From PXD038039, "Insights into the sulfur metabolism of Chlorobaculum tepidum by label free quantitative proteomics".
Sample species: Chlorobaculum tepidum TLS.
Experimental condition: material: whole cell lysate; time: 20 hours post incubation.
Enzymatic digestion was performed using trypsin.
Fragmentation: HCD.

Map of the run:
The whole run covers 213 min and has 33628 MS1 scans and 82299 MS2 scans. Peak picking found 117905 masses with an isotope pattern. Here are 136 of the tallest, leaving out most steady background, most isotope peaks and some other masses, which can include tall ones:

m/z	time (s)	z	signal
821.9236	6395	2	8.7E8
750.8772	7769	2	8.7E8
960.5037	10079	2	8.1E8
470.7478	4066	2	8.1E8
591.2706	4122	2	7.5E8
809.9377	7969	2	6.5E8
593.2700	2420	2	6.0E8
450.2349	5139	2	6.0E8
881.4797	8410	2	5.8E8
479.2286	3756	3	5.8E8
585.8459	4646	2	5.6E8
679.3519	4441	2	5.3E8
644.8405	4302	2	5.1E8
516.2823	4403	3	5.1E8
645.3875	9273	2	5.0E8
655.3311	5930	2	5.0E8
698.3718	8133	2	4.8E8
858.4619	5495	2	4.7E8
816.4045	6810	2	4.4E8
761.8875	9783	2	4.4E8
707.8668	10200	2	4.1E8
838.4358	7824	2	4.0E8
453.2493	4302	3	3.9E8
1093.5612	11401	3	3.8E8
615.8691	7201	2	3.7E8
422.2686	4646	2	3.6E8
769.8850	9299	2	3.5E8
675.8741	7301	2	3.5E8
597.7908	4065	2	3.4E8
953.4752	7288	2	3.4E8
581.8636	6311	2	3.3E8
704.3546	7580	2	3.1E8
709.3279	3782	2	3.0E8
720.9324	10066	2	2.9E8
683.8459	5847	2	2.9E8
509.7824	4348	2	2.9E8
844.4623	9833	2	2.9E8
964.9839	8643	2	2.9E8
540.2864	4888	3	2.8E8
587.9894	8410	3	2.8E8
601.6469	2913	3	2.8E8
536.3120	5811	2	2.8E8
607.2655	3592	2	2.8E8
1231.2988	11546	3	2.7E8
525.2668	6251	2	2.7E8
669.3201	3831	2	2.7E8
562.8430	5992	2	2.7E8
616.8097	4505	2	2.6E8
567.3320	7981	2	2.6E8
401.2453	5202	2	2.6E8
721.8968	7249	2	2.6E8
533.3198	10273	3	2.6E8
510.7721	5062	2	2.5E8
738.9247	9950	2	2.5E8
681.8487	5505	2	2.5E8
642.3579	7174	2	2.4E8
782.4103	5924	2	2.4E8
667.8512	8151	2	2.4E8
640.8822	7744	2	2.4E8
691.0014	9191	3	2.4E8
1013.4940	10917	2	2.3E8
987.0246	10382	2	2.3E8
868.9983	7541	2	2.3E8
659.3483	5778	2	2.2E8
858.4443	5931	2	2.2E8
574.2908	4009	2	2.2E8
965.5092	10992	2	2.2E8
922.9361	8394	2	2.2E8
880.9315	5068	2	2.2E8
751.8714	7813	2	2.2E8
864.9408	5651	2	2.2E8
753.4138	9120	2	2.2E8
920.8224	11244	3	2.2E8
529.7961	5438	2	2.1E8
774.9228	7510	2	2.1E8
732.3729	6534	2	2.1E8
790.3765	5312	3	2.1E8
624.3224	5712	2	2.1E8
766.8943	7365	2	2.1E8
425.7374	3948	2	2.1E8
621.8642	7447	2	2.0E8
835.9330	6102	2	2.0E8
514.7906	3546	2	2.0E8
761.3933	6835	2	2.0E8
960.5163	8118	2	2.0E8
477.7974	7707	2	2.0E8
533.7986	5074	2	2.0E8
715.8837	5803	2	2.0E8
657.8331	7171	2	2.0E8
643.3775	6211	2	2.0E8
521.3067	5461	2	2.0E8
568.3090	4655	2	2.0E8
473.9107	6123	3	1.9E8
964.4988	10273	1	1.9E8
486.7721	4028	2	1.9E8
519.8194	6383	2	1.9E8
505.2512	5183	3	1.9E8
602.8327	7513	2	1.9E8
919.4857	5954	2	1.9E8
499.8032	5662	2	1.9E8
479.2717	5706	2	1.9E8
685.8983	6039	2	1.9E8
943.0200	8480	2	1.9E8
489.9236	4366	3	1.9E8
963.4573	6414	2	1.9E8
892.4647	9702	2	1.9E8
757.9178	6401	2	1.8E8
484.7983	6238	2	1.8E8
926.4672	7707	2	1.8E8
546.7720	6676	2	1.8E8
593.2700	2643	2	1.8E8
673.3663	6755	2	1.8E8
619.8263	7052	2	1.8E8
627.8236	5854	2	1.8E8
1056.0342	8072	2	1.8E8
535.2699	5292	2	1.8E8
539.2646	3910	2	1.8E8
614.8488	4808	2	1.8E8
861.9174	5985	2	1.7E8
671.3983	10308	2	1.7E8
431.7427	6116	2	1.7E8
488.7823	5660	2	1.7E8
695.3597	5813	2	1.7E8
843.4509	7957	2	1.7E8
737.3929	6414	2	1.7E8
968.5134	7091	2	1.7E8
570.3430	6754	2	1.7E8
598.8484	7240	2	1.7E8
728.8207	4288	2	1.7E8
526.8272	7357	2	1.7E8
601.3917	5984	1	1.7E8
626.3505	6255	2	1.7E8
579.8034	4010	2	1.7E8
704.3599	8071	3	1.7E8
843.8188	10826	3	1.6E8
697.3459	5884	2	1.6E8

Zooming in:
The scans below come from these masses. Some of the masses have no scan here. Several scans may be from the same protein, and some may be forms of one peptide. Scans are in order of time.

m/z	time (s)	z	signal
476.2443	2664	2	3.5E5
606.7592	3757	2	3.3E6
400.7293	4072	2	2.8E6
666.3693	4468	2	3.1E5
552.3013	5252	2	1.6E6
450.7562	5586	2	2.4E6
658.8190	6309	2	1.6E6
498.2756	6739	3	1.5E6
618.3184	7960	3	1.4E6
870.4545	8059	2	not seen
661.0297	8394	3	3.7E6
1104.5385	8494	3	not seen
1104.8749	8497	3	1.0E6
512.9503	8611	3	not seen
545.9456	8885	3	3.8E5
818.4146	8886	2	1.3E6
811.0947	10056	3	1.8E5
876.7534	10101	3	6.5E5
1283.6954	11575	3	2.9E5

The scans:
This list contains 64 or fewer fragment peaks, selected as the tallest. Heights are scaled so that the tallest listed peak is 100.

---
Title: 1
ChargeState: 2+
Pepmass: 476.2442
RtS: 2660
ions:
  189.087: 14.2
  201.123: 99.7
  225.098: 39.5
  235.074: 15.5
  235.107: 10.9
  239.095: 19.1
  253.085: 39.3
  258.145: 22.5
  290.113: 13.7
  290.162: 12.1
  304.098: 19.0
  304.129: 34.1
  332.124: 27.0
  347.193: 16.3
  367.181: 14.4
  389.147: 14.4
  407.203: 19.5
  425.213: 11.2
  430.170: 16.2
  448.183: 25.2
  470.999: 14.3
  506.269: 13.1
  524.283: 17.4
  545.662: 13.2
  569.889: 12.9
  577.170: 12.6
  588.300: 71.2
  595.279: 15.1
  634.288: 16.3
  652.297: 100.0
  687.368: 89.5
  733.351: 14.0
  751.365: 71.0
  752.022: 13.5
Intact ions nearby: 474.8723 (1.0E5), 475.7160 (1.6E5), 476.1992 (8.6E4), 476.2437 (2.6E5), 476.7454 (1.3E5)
Peak annotations: 201.12 b2, 258.15 y2-H2O, 347.19 y3, 367.18 y7-H2O++, 588.30 y6-CH4SO, 595.28 y5, 634.29 y6-H2O, 652.30 y6, 687.37 y7-CH4SO, 733.35 y7-H2O, 751.37 y7
Leading candidate: SLVGTM[Oxidation]AEK
Reliability: 99%

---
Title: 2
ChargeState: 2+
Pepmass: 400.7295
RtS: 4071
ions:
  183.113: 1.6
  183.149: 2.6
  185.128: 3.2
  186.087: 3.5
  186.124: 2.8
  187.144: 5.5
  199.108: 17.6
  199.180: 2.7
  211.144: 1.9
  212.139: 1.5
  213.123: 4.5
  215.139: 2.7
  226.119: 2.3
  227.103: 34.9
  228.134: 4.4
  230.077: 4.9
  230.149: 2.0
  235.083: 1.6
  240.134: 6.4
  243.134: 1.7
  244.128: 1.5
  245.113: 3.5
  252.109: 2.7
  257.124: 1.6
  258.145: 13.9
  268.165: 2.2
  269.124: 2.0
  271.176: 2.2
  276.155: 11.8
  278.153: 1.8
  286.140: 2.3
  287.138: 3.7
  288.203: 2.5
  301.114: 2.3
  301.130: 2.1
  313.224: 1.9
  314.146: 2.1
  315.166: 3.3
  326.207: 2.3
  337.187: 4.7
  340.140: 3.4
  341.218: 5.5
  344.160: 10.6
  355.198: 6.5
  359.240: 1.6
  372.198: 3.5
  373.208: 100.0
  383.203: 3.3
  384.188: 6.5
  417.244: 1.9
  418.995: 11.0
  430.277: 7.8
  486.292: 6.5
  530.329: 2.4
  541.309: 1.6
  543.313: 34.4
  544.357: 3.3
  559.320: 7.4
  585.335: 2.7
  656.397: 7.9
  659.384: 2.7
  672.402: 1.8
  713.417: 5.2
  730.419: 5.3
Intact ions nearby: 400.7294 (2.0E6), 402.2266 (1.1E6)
Peak annotations: 183.15 internal LP-CO, 199.11 internal PE-CO, 211.14 internal LP, 227.10 internal PE, 228.13 internal GLG, 230.15 a3, 240.13 b3-H2O, 258.15 b3, 268.17 internal GLP, 276.16 y2, 315.17 b4, 341.22 internal GLGL, 355.20 y3-H2O, 373.21 y3, 486.29 y4, 543.31 y5, 656.40 y6, 713.42 y7
Leading candidate: SGLGLPEK
Reliability: 99%
Apparently also in the isolation window: GAIEAAIR/2 at m/z 400.74, with 288.20 y2, 359.24 y3, 430.28 y4, 559.32 y5, 672.40 y6

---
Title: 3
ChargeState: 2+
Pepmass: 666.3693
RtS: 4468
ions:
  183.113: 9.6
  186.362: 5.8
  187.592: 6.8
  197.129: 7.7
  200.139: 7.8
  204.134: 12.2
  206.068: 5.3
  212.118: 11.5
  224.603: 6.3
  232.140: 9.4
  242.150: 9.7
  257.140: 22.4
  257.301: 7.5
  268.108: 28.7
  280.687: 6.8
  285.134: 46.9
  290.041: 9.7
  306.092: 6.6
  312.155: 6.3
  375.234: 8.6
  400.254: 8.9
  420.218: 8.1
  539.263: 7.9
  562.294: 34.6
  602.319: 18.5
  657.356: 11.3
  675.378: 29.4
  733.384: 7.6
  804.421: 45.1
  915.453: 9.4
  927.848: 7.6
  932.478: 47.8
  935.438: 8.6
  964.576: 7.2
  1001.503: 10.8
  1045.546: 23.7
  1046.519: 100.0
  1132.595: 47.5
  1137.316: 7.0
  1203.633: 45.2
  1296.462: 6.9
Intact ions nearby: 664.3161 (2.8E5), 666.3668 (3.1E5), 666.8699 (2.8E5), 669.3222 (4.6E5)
Peak annotations: 183.11 b2-NH3, 200.14 b2, 232.14 y2, 242.15 internal LQ, 400.25 b4, 420.22 y4, 562.29 y6, 602.32 y12++, 657.36 b6, 675.38 y7, 804.42 y8, 915.45 y9-NH3, 932.48 y9, 1132.60 y11, 1203.63 y12
Leading candidate: KASLQEIAASTGR
Reliability: 99%

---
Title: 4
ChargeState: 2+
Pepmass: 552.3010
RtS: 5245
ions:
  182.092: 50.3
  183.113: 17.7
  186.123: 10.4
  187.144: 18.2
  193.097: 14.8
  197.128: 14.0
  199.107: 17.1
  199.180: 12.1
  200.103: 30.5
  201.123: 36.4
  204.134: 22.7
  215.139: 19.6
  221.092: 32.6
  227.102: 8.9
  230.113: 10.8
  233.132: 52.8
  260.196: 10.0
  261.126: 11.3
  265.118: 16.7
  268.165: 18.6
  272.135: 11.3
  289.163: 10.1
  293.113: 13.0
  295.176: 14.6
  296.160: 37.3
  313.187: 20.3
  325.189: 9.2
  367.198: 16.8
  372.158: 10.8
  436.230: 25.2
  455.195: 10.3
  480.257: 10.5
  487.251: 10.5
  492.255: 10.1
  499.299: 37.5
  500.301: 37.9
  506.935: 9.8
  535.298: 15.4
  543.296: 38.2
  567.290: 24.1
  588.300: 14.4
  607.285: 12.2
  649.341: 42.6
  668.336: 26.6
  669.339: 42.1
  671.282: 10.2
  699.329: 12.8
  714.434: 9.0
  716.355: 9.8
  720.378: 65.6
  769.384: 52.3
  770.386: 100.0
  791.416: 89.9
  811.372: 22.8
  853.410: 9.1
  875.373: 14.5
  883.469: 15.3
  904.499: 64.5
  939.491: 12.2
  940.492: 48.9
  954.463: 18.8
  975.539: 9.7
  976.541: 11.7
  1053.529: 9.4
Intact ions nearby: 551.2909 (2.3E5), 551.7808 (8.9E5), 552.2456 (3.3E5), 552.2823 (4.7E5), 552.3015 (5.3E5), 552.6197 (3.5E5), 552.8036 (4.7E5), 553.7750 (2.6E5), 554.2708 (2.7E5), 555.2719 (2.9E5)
Peak annotations: 182.09 b2-H2O, 200.10 b2, 272.14 y2-NH3, 289.16 y2, 295.18 b3-H2O, 296.16 b3-NH3, 313.19 b3, 367.20 b4-NH3, 436.23 y3, 535.30 y4, 543.30 p-H2O++, 649.34 y5, 720.38 y6, 791.42 y7, 904.50 y8, 975.54 y9, 976.54 y9 isotope
Leading candidate: QAIAANVFNR
Reliability: 99%
Apparently also in the isolation window: M[Oxidation]LGATLVTHQTGPEGK/3 at m/z 552.62, with 204.13 y2, 261.13 b2, 487.25 y5, 588.30 y6, 716.36 y7, 853.41 y8, 940.49 b9, 954.46 y9, 1053.53 y10

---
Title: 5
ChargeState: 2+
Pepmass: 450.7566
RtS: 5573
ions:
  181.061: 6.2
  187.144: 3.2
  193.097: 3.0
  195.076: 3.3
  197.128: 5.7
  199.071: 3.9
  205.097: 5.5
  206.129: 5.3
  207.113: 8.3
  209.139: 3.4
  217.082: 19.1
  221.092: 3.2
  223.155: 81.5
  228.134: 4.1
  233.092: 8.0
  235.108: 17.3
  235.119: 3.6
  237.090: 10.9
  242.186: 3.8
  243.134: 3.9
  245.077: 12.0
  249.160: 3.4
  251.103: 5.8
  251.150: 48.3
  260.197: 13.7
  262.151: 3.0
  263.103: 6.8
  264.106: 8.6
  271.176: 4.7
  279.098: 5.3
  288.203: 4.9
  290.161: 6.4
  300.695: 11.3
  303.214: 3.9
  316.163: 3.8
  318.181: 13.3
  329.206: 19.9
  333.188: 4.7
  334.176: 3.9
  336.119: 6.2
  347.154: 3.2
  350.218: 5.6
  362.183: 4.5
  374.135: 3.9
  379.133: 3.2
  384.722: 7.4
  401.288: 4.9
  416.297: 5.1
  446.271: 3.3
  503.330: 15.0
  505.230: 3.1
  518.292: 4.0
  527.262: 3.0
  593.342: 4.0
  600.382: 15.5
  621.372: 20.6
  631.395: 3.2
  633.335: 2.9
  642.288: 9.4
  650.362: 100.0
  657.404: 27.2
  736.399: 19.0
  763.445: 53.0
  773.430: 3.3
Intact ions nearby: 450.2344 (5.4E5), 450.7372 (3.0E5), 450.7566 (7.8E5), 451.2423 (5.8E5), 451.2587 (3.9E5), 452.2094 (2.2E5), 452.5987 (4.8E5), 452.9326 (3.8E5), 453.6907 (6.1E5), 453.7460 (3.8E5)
Peak annotations: 205.10 internal GF, 223.16 a2, 251.15 b2, 262.15 y2, 290.16 b3-H2O, 316.16 y3-NH3, 318.18 internal LGF, 333.19 y3, 446.27 y4, 593.34 y5, 633.34 y6-NH3, 650.36 y6, 763.45 y7
Leading candidate: HLGFLASR
Reliability: 99%
Apparently also in the isolation window: YDGYLLR/2 at m/z 450.23, with 279.10 b2, 288.20 y2, 336.12 b3, 401.29 y3, 621.37 y5, 736.40 y6

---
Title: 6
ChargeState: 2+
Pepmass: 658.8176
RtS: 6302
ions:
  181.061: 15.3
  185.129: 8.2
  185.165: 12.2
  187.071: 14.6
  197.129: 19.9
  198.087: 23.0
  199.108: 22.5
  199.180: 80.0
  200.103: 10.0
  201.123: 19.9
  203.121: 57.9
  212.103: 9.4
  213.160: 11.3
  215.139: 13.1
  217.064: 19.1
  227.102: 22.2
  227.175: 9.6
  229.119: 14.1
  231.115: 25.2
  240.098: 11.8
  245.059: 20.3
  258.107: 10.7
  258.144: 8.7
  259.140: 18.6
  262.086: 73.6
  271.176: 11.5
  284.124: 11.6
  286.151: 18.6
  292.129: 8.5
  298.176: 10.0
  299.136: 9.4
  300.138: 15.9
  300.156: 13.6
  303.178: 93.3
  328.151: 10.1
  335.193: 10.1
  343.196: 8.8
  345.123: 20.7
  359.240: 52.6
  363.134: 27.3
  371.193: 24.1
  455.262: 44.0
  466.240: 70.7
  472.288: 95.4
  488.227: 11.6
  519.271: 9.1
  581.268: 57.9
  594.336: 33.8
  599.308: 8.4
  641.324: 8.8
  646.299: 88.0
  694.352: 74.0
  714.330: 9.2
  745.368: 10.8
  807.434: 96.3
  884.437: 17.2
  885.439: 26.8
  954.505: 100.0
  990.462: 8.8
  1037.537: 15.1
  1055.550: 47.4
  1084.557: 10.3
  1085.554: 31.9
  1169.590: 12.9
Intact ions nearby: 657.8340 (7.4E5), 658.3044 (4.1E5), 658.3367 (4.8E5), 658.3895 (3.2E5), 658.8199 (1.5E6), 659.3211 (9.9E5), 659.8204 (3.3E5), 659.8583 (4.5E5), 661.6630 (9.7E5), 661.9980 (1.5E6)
Peak annotations: 198.09 b2-CH4SO, 199.18 internal LI-CO, 201.12 internal ID-CO, 227.18 internal LI, 229.12 internal ID, 245.06 b2-NH3, 262.09 b2, 286.15 y2-NH3, 292.13 internal YQ, 299.14 b3-CH4SO, 303.18 y2, 345.12 b3-H2O, 363.13 b3, 466.24 y3, 519.27 y8-H2O++, 581.27 y4, 694.35 y5, 807.43 y6, 954.51 y7, 1037.54 y8-H2O, 1055.55 y8, 1169.59 y9
Leading candidate: M[Oxidation]NTFLIDYQR
Reliability: 99%

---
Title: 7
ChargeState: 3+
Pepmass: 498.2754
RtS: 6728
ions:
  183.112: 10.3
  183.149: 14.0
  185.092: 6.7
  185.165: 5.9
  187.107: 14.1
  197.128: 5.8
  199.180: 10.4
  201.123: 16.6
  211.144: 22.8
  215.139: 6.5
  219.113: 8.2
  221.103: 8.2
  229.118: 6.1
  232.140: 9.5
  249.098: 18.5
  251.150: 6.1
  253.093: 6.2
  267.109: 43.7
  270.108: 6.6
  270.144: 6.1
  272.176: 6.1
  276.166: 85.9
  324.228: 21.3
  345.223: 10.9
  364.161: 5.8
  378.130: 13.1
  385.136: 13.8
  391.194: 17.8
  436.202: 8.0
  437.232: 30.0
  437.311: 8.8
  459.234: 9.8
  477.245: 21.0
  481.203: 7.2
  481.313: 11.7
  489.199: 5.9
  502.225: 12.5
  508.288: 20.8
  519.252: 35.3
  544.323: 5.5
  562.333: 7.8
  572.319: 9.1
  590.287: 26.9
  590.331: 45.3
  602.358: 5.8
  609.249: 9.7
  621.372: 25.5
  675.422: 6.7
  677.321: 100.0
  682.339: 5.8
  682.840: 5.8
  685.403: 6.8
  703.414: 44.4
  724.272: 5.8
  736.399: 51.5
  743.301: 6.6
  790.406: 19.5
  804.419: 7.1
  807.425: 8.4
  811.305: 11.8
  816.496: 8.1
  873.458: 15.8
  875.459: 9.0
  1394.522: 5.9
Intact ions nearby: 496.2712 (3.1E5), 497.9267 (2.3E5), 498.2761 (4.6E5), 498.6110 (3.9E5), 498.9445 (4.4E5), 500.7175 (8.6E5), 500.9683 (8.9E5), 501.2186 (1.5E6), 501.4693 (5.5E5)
Peak annotations: 183.11 internal LS-H2O, 183.15 internal PL-CO, 201.12 internal LS, 211.14 internal PL, 249.10 b2-H2O, 267.11 b2, 276.17 y2, 324.23 internal PLI, 364.16 b3, 391.19 y3, 437.31 internal PLIL, 459.23 b4-H2O, 477.25 b4, 502.23 y4-NH3, 519.25 y4, 562.33 a5, 572.32 b5-H2O, 590.29 y5, 590.33 b5, 675.42 a6, 677.32 y6, 685.40 b6-H2O, 703.41 b6, 790.41 y7, 816.50 b7
Leading candidate: EHPLILLSAQDTR
Reliability: 99%
Apparently also in the isolation window: KFDDIHDLYGIR/3 at m/z 497.92, with 345.22 y3, 508.29 y4, 621.37 y5, 736.40 y6, 873.46 y7

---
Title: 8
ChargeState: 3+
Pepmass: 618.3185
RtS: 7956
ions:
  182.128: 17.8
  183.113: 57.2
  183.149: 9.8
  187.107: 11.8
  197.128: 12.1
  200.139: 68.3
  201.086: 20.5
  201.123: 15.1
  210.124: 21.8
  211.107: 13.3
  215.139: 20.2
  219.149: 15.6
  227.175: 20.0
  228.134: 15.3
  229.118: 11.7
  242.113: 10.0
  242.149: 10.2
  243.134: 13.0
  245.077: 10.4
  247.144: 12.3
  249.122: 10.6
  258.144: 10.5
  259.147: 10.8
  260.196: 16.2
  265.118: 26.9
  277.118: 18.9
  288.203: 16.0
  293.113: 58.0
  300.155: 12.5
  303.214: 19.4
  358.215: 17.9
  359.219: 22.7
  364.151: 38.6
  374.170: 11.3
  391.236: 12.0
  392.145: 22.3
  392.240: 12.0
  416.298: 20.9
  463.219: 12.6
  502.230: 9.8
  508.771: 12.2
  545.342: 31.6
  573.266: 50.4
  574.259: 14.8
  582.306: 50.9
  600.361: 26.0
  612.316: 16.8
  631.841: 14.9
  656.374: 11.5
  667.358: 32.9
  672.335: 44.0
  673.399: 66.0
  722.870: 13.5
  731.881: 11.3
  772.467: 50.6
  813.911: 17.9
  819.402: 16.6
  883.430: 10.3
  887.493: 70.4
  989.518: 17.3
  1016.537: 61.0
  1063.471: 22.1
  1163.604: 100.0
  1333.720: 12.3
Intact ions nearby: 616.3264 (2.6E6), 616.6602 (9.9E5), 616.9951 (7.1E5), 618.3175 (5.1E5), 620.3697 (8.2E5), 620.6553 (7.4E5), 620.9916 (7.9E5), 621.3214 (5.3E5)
Peak annotations: 200.14 a2, 201.09 internal EA, 210.12 b2-H2O, 211.11 b2-NH3, 215.14 internal EL-CO, 219.15 internal VF-CO, 228.13 b2, 243.13 internal EL, 245.08 internal ED, 247.14 internal VF, 249.12 internal FE-CO, 265.12 internal YE-CO, 277.12 internal FE, 293.11 internal YE, 300.16 internal EAV, 303.21 y2, 364.15 internal YEA, 374.17 b3-NH3, 392.15 internal FED, 416.30 y3, 463.22 internal VYEA, 502.23 b4-H2O, 508.77 y8++, 545.34 y4, 573.27 b5-H2O, 582.31 y9++, 612.32 p-H2O+++, 631.84 y10++, 656.37 y5-NH3, 667.36 y11++, 672.34 b6-H2O, 673.40 y5, 722.87 y12-H2O++, 731.88 y12++, 772.47 y6, 819.40 b7-H2O, 887.49 y7, 1016.54 y8, 1063.47 b9-H2O, 1163.60 y9, 1333.72 y11
Leading candidate: QVYEAVFEDVQELRK
Reliability: 99%

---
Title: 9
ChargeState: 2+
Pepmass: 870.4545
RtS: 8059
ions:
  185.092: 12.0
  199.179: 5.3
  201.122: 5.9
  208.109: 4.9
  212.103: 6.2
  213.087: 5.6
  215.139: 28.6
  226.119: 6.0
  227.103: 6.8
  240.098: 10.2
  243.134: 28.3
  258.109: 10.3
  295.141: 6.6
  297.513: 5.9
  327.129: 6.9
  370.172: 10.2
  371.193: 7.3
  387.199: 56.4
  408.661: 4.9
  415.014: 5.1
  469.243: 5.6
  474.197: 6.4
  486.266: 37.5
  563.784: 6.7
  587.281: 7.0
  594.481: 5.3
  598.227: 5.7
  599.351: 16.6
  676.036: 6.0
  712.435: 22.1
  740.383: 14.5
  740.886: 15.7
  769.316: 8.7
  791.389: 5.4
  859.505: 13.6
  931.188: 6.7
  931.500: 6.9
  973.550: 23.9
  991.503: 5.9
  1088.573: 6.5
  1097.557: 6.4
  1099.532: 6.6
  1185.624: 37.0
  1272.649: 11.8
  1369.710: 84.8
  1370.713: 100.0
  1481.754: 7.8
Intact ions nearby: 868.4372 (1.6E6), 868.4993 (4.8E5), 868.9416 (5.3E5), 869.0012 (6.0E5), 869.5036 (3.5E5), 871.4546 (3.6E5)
Peak annotations: 185.09 internal PS, 213.09 internal PD, 215.14 a2, 226.12 internal QP, 240.10 internal EQ-H2O, 243.13 b2, 258.11 internal EQ, 327.13 internal PDN, 370.17 y3-NH3, 371.19 b3, 387.20 y3, 469.24 y4-NH3, 474.20 internal PDNF, 486.27 y4, 587.28 internal PDNFL, 599.35 y5, 712.44 y6, 740.38 y13-H2O++, 740.89 y13-H2O++ isotope, 859.51 y7, 973.55 y8, 1088.57 y9, 1185.62 y10, 1272.65 y11, 1369.71 y12, 1370.71 y12 isotope
Leading candidate: IEQPSPDNFLIVPDR
Reliability: 99%

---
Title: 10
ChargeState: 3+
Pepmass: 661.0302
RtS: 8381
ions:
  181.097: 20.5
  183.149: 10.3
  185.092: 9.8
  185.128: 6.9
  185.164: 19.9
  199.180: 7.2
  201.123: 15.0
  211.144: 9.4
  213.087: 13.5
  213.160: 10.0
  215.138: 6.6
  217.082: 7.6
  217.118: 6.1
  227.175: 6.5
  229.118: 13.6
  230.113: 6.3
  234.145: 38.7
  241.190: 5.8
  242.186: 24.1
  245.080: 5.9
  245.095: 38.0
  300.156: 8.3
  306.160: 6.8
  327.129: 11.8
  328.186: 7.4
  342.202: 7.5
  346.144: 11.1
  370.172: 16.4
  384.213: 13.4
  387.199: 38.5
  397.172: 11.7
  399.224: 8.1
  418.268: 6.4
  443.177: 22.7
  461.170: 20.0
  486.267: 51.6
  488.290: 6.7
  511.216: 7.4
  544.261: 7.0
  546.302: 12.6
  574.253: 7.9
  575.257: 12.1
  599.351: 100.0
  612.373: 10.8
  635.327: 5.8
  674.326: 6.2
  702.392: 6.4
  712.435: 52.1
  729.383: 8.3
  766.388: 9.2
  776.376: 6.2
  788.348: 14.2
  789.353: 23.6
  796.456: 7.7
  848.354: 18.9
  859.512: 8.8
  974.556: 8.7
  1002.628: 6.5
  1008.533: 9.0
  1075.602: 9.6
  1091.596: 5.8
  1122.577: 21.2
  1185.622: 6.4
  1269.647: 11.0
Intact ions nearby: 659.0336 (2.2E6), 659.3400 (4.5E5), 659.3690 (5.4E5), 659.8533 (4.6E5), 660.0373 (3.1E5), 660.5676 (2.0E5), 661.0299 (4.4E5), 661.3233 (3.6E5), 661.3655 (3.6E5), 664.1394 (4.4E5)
Compared with scan 9, the neutral mass is about 241.17 Da heavier. The peaks in common include scan 9's y3, y4, y5, y6, y7 and y10. Moved by the same mass: scan 9's b3 to 612.37 (b5 here).
Peak annotations: 185.09 internal PS, 185.16 internal IV-CO, 199.18 internal LI-CO, 213.09 internal PD, 213.16 internal IV, 227.18 internal LI, 234.15 b4-NH3++, 242.19 b2, 327.13 internal PDN, 370.17 y3-NH3, 387.20 y3, 397.17 internal PSPD, 486.27 y4, 488.29 internal NFLI, 511.22 internal PSPDN, 599.35 y5, 612.37 b5, 635.33 b11++, 712.44 y6, 796.46 b7, 859.51 y7, 1008.53 b9, 1122.58 b10, 1185.62 y10, 1269.65 b11
Leading candidate: LKIEQPSPDNFLIVPDR
Reliability: 99%

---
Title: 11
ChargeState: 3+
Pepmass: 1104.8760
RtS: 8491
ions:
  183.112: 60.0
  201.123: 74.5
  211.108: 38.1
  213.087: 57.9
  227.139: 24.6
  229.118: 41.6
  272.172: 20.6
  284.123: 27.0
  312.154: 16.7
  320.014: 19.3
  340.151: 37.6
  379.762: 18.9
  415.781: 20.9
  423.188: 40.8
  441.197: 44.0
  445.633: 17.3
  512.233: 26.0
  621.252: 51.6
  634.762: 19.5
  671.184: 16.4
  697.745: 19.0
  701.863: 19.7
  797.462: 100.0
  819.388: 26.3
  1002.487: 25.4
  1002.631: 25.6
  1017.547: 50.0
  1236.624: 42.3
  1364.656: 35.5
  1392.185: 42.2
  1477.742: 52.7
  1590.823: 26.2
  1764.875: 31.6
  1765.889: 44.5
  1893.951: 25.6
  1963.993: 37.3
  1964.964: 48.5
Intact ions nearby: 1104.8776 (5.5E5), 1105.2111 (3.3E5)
Peak annotations: 201.12 a2, 211.11 b2-H2O, 229.12 b2, 272.17 y2, 340.15 b3-H2O, 441.20 b4-H2O, 512.23 b5-H2O, 621.25 internal PASSYD, 797.46 y7, 1017.55 y9, 1364.66 y12, 1477.74 y13, 1590.82 y14, 1764.88 y16, 1765.89 y16 isotope, 1963.99 y18
Leading candidate: EVETAPASSYDVVAQSSILESMGYPAQTKPR via the M+1 peak
Reliability: 85%

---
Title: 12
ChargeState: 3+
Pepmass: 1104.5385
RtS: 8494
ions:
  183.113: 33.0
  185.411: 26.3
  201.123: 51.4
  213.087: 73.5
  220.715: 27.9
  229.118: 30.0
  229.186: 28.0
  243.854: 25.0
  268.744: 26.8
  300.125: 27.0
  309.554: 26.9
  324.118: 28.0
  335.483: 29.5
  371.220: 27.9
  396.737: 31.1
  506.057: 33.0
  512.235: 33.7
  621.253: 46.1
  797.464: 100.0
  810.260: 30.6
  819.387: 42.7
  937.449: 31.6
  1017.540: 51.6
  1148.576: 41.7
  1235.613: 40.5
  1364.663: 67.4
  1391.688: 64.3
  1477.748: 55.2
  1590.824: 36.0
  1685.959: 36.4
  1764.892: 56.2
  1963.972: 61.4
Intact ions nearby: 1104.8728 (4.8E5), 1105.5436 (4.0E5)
Peak annotations: 201.12 a2, 229.12 b2, 512.24 b5-H2O, 621.25 internal PASSYD, 797.46 y7, 1017.54 y9, 1148.58 y10, 1235.61 y11, 1364.66 y12, 1391.69 y26++, 1477.75 y13, 1590.82 y14, 1764.89 y16, 1963.97 y18
Leading candidate: EVETAPASSYDVVAQSSILESMGYPAQTKPR
Reliability: 90%

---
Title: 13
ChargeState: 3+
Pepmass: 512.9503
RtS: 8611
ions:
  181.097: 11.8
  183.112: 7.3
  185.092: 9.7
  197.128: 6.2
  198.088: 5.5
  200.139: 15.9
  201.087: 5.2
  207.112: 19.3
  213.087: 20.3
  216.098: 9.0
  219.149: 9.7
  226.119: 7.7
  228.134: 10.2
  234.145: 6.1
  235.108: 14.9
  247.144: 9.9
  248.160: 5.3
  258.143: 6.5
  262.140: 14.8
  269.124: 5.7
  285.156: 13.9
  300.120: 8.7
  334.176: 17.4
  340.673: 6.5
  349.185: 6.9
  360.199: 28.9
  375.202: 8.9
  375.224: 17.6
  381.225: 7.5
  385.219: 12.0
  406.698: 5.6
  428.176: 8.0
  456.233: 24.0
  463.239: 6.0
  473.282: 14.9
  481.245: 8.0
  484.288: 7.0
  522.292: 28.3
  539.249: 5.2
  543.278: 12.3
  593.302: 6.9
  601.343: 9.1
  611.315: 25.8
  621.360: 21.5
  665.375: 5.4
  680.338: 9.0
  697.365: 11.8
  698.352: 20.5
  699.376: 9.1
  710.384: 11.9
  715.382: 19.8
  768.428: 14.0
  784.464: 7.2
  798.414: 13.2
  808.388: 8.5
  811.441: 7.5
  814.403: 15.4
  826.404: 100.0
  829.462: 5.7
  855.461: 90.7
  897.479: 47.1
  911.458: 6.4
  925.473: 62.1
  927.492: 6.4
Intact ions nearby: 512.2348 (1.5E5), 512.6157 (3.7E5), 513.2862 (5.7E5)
Peak annotations: 285.16 b3, 360.20 y3, 473.28 y4, 601.34 y5, 698.35 y6-NH3, 715.38 y6, 811.44 y7-NH3
Leading candidate: AVNLFYLNQLGQR via the M+1 peak
Reliability: 90%

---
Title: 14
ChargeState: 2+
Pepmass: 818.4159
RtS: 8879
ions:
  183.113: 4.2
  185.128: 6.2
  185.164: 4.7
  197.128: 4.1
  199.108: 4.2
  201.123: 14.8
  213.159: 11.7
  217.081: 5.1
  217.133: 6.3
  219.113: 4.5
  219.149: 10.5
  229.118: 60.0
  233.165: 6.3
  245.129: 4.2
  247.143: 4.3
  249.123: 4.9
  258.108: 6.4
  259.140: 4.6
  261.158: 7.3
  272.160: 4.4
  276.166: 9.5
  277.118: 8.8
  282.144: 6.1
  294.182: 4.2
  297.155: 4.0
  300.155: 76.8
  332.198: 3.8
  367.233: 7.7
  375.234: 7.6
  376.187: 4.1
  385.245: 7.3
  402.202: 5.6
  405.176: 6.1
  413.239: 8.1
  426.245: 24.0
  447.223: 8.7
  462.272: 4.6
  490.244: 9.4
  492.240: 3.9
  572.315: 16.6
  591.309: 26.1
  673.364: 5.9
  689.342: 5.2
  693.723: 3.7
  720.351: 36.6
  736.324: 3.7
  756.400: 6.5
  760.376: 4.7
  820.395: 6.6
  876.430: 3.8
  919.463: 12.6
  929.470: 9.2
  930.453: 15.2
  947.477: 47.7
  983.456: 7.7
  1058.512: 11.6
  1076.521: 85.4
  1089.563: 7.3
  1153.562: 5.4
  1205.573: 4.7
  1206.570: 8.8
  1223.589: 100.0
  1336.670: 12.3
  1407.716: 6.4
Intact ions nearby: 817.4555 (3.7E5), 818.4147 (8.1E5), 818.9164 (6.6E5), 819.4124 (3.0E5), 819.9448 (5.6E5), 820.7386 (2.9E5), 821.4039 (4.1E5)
Peak annotations: 185.13 internal AL, 201.12 a2, 217.08 internal ES, 229.12 b2, 233.17 internal LF-CO, 249.12 internal FE-CO, 258.11 internal EQ, 259.14 y2-NH3, 261.16 internal LF, 272.16 a3, 276.17 y2, 277.12 internal FE, 282.14 b3-H2O, 300.16 b3, 332.20 internal ALF, 375.23 y3, 385.25 a4, 405.18 internal FEQ, 413.24 b4, 447.22 internal DALF, 591.31 y5, 720.35 y6, 929.47 y8-H2O, 930.45 y8-NH3, 947.48 y8, 1058.51 y9-H2O, 1076.52 y9, 1205.57 y10-H2O, 1206.57 y10-NH3, 1223.59 y10, 1336.67 y11, 1407.72 y12
Leading candidate: LDALFEQVESEVTR
Reliability: 99%
Apparently also in the isolation window: VFSEGSFPTEFAGIYM[Oxidation]TPAQTR/3 at m/z 818.05, with 247.14 b2, 572.32 y5, 673.36 y6, 820.40 y7, 983.46 y8, 1153.56 y10

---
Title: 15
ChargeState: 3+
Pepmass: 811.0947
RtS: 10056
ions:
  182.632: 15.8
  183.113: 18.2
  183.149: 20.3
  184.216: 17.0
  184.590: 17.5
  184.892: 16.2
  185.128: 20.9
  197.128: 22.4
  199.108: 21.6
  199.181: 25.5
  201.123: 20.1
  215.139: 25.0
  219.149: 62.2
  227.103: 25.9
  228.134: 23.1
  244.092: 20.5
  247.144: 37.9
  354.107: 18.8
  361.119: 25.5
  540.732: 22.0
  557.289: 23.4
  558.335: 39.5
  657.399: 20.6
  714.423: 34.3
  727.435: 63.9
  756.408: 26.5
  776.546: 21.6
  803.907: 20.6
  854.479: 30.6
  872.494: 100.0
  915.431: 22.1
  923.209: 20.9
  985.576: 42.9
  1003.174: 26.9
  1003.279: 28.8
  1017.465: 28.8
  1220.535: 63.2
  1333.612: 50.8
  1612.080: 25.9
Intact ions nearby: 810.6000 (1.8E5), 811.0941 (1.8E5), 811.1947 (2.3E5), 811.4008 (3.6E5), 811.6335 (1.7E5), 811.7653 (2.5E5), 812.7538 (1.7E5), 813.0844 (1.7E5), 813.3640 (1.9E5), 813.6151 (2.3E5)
Peak annotations: 228.13 internal GGI, 558.34 y6, 657.40 y7, 714.42 y8, 854.48 y10-H2O, 872.49 y10, 985.58 y11, 1220.54 b12, 1333.61 b13
Leading candidate: DEM[Oxidation]ARPGATAFGIILGTGVGGGIVR
Reliability: 90%

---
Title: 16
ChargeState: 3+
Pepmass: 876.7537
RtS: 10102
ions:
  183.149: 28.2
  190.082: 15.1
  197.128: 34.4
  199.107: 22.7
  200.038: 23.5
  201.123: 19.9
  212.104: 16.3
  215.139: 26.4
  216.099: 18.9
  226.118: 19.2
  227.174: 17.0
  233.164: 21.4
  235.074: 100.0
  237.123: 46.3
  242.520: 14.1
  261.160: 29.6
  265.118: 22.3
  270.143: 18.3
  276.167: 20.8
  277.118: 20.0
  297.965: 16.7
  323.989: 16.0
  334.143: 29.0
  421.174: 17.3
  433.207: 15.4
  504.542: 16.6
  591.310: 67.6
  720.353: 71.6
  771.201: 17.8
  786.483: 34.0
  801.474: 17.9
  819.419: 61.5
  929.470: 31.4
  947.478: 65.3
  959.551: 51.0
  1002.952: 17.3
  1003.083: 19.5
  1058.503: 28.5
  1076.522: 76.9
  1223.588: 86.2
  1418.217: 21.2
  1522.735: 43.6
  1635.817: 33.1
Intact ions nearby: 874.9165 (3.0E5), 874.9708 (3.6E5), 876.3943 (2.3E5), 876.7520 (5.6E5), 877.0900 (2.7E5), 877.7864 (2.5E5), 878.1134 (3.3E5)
Compared with scan 14, the neutral mass is about 992.42 Da heavier. Shared peaks include that scan's y2, y5, y6, y8, y9 and y10.
Peak annotations: 201.12 internal VT, 216.10 internal SQ, 233.16 internal LF-CO, 235.07 b2, 261.16 internal LF, 270.14 b3-CH4SO, 276.17 y2, 277.12 internal FE, 334.14 b3, 421.17 b4, 591.31 y5, 720.35 y6, 819.42 y7, 929.47 y8-H2O, 947.48 y8, 1058.50 y9-H2O, 1076.52 y9, 1223.59 y10, 1522.74 y13, 1635.82 y14
Leading candidate: SM[Oxidation]VSGGDSQKLDALFEQVESEVTR
Reliability: 99%

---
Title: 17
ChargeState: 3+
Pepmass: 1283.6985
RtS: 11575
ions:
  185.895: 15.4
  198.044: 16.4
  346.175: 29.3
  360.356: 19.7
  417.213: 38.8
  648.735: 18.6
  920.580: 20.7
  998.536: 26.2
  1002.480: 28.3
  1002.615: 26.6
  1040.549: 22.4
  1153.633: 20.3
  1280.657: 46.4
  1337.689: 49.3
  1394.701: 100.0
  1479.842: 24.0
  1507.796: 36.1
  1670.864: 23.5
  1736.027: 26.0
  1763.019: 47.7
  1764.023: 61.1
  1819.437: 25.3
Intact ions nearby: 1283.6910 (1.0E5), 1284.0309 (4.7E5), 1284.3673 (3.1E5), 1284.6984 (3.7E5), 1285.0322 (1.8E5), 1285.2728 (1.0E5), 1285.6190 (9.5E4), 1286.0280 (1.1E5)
Peak annotations: 346.18 internal PTF, 417.21 internal PTFA, 1280.66 y11, 1337.69 y12, 1394.70 y13, 1479.84 b13, 1507.80 y14, 1670.86 y15, 1763.02 b16, 1764.02 b16 isotope
Leading candidate: FSPNVILRPIVQDAVLPTFAYIGGPGEISYLAQFR
Reliability: 60%

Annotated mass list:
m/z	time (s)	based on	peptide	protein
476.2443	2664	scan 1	SLVGTM[Oxidation]AEK	ROK family protein (Q8KGG0)
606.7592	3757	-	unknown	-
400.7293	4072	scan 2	SGLGLPEK	ROK family protein (Q8KGG0)
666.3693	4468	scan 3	KASLQEIAASTGR	ROK family protein (Q8KGG0)
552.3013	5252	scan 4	QAIAANVFNR	ROK family protein (Q8KGG0)
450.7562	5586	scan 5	HLGFLASR	bshC
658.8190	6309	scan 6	M[Oxidation]NTFLIDYQR	bshC
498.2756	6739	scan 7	EHPLILLSAQDTR	bshC
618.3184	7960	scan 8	QVYEAVFEDVQELRK	bshC
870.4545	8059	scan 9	IEQPSPDNFLIVPDR	bshC
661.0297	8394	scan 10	LKIEQPSPDNFLIVPDR	bshC
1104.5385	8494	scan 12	EVETAPASSYDVVAQSSILESMGYPAQTKPR	bshC
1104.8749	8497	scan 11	EVETAPASSYDVVAQSSILESMGYPAQTKPR via the M+1 peak	bshC
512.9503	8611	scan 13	AVNLFYLNQLGQR via the M+1 peak	bshC
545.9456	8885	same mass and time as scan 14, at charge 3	LDALFEQVESEVTR	bshC
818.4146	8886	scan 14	LDALFEQVESEVTR	bshC
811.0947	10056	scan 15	DEM[Oxidation]ARPGATAFGIILGTGVGGGIVR	ROK family protein (Q8KGG0)
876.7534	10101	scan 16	SM[Oxidation]VSGGDSQKLDALFEQVESEVTR	bshC
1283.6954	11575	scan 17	FSPNVILRPIVQDAVLPTFAYIGGPGEISYLAQFR (uncertain)	bshC, if the peptide is right

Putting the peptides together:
- Scans 1, 2, 3, 4 and 15: 5 peptides of ROK family protein (CT0008, Q8KGG0). These scans cover residues 47-63, 125-149, 204-216 and 266-275 of its 307 residues.
- Scans 5, 6, 7, 8, 9, 10, 11, 12, 13, 14 and 16: 10 peptides of Putative cysteine ligase BshC (bshC, Q8KC68). These scans cover residues 1-10, 53-60, 237-249, 261-321 and 420-458 of its 563 residues. Scan 17 may belong here too.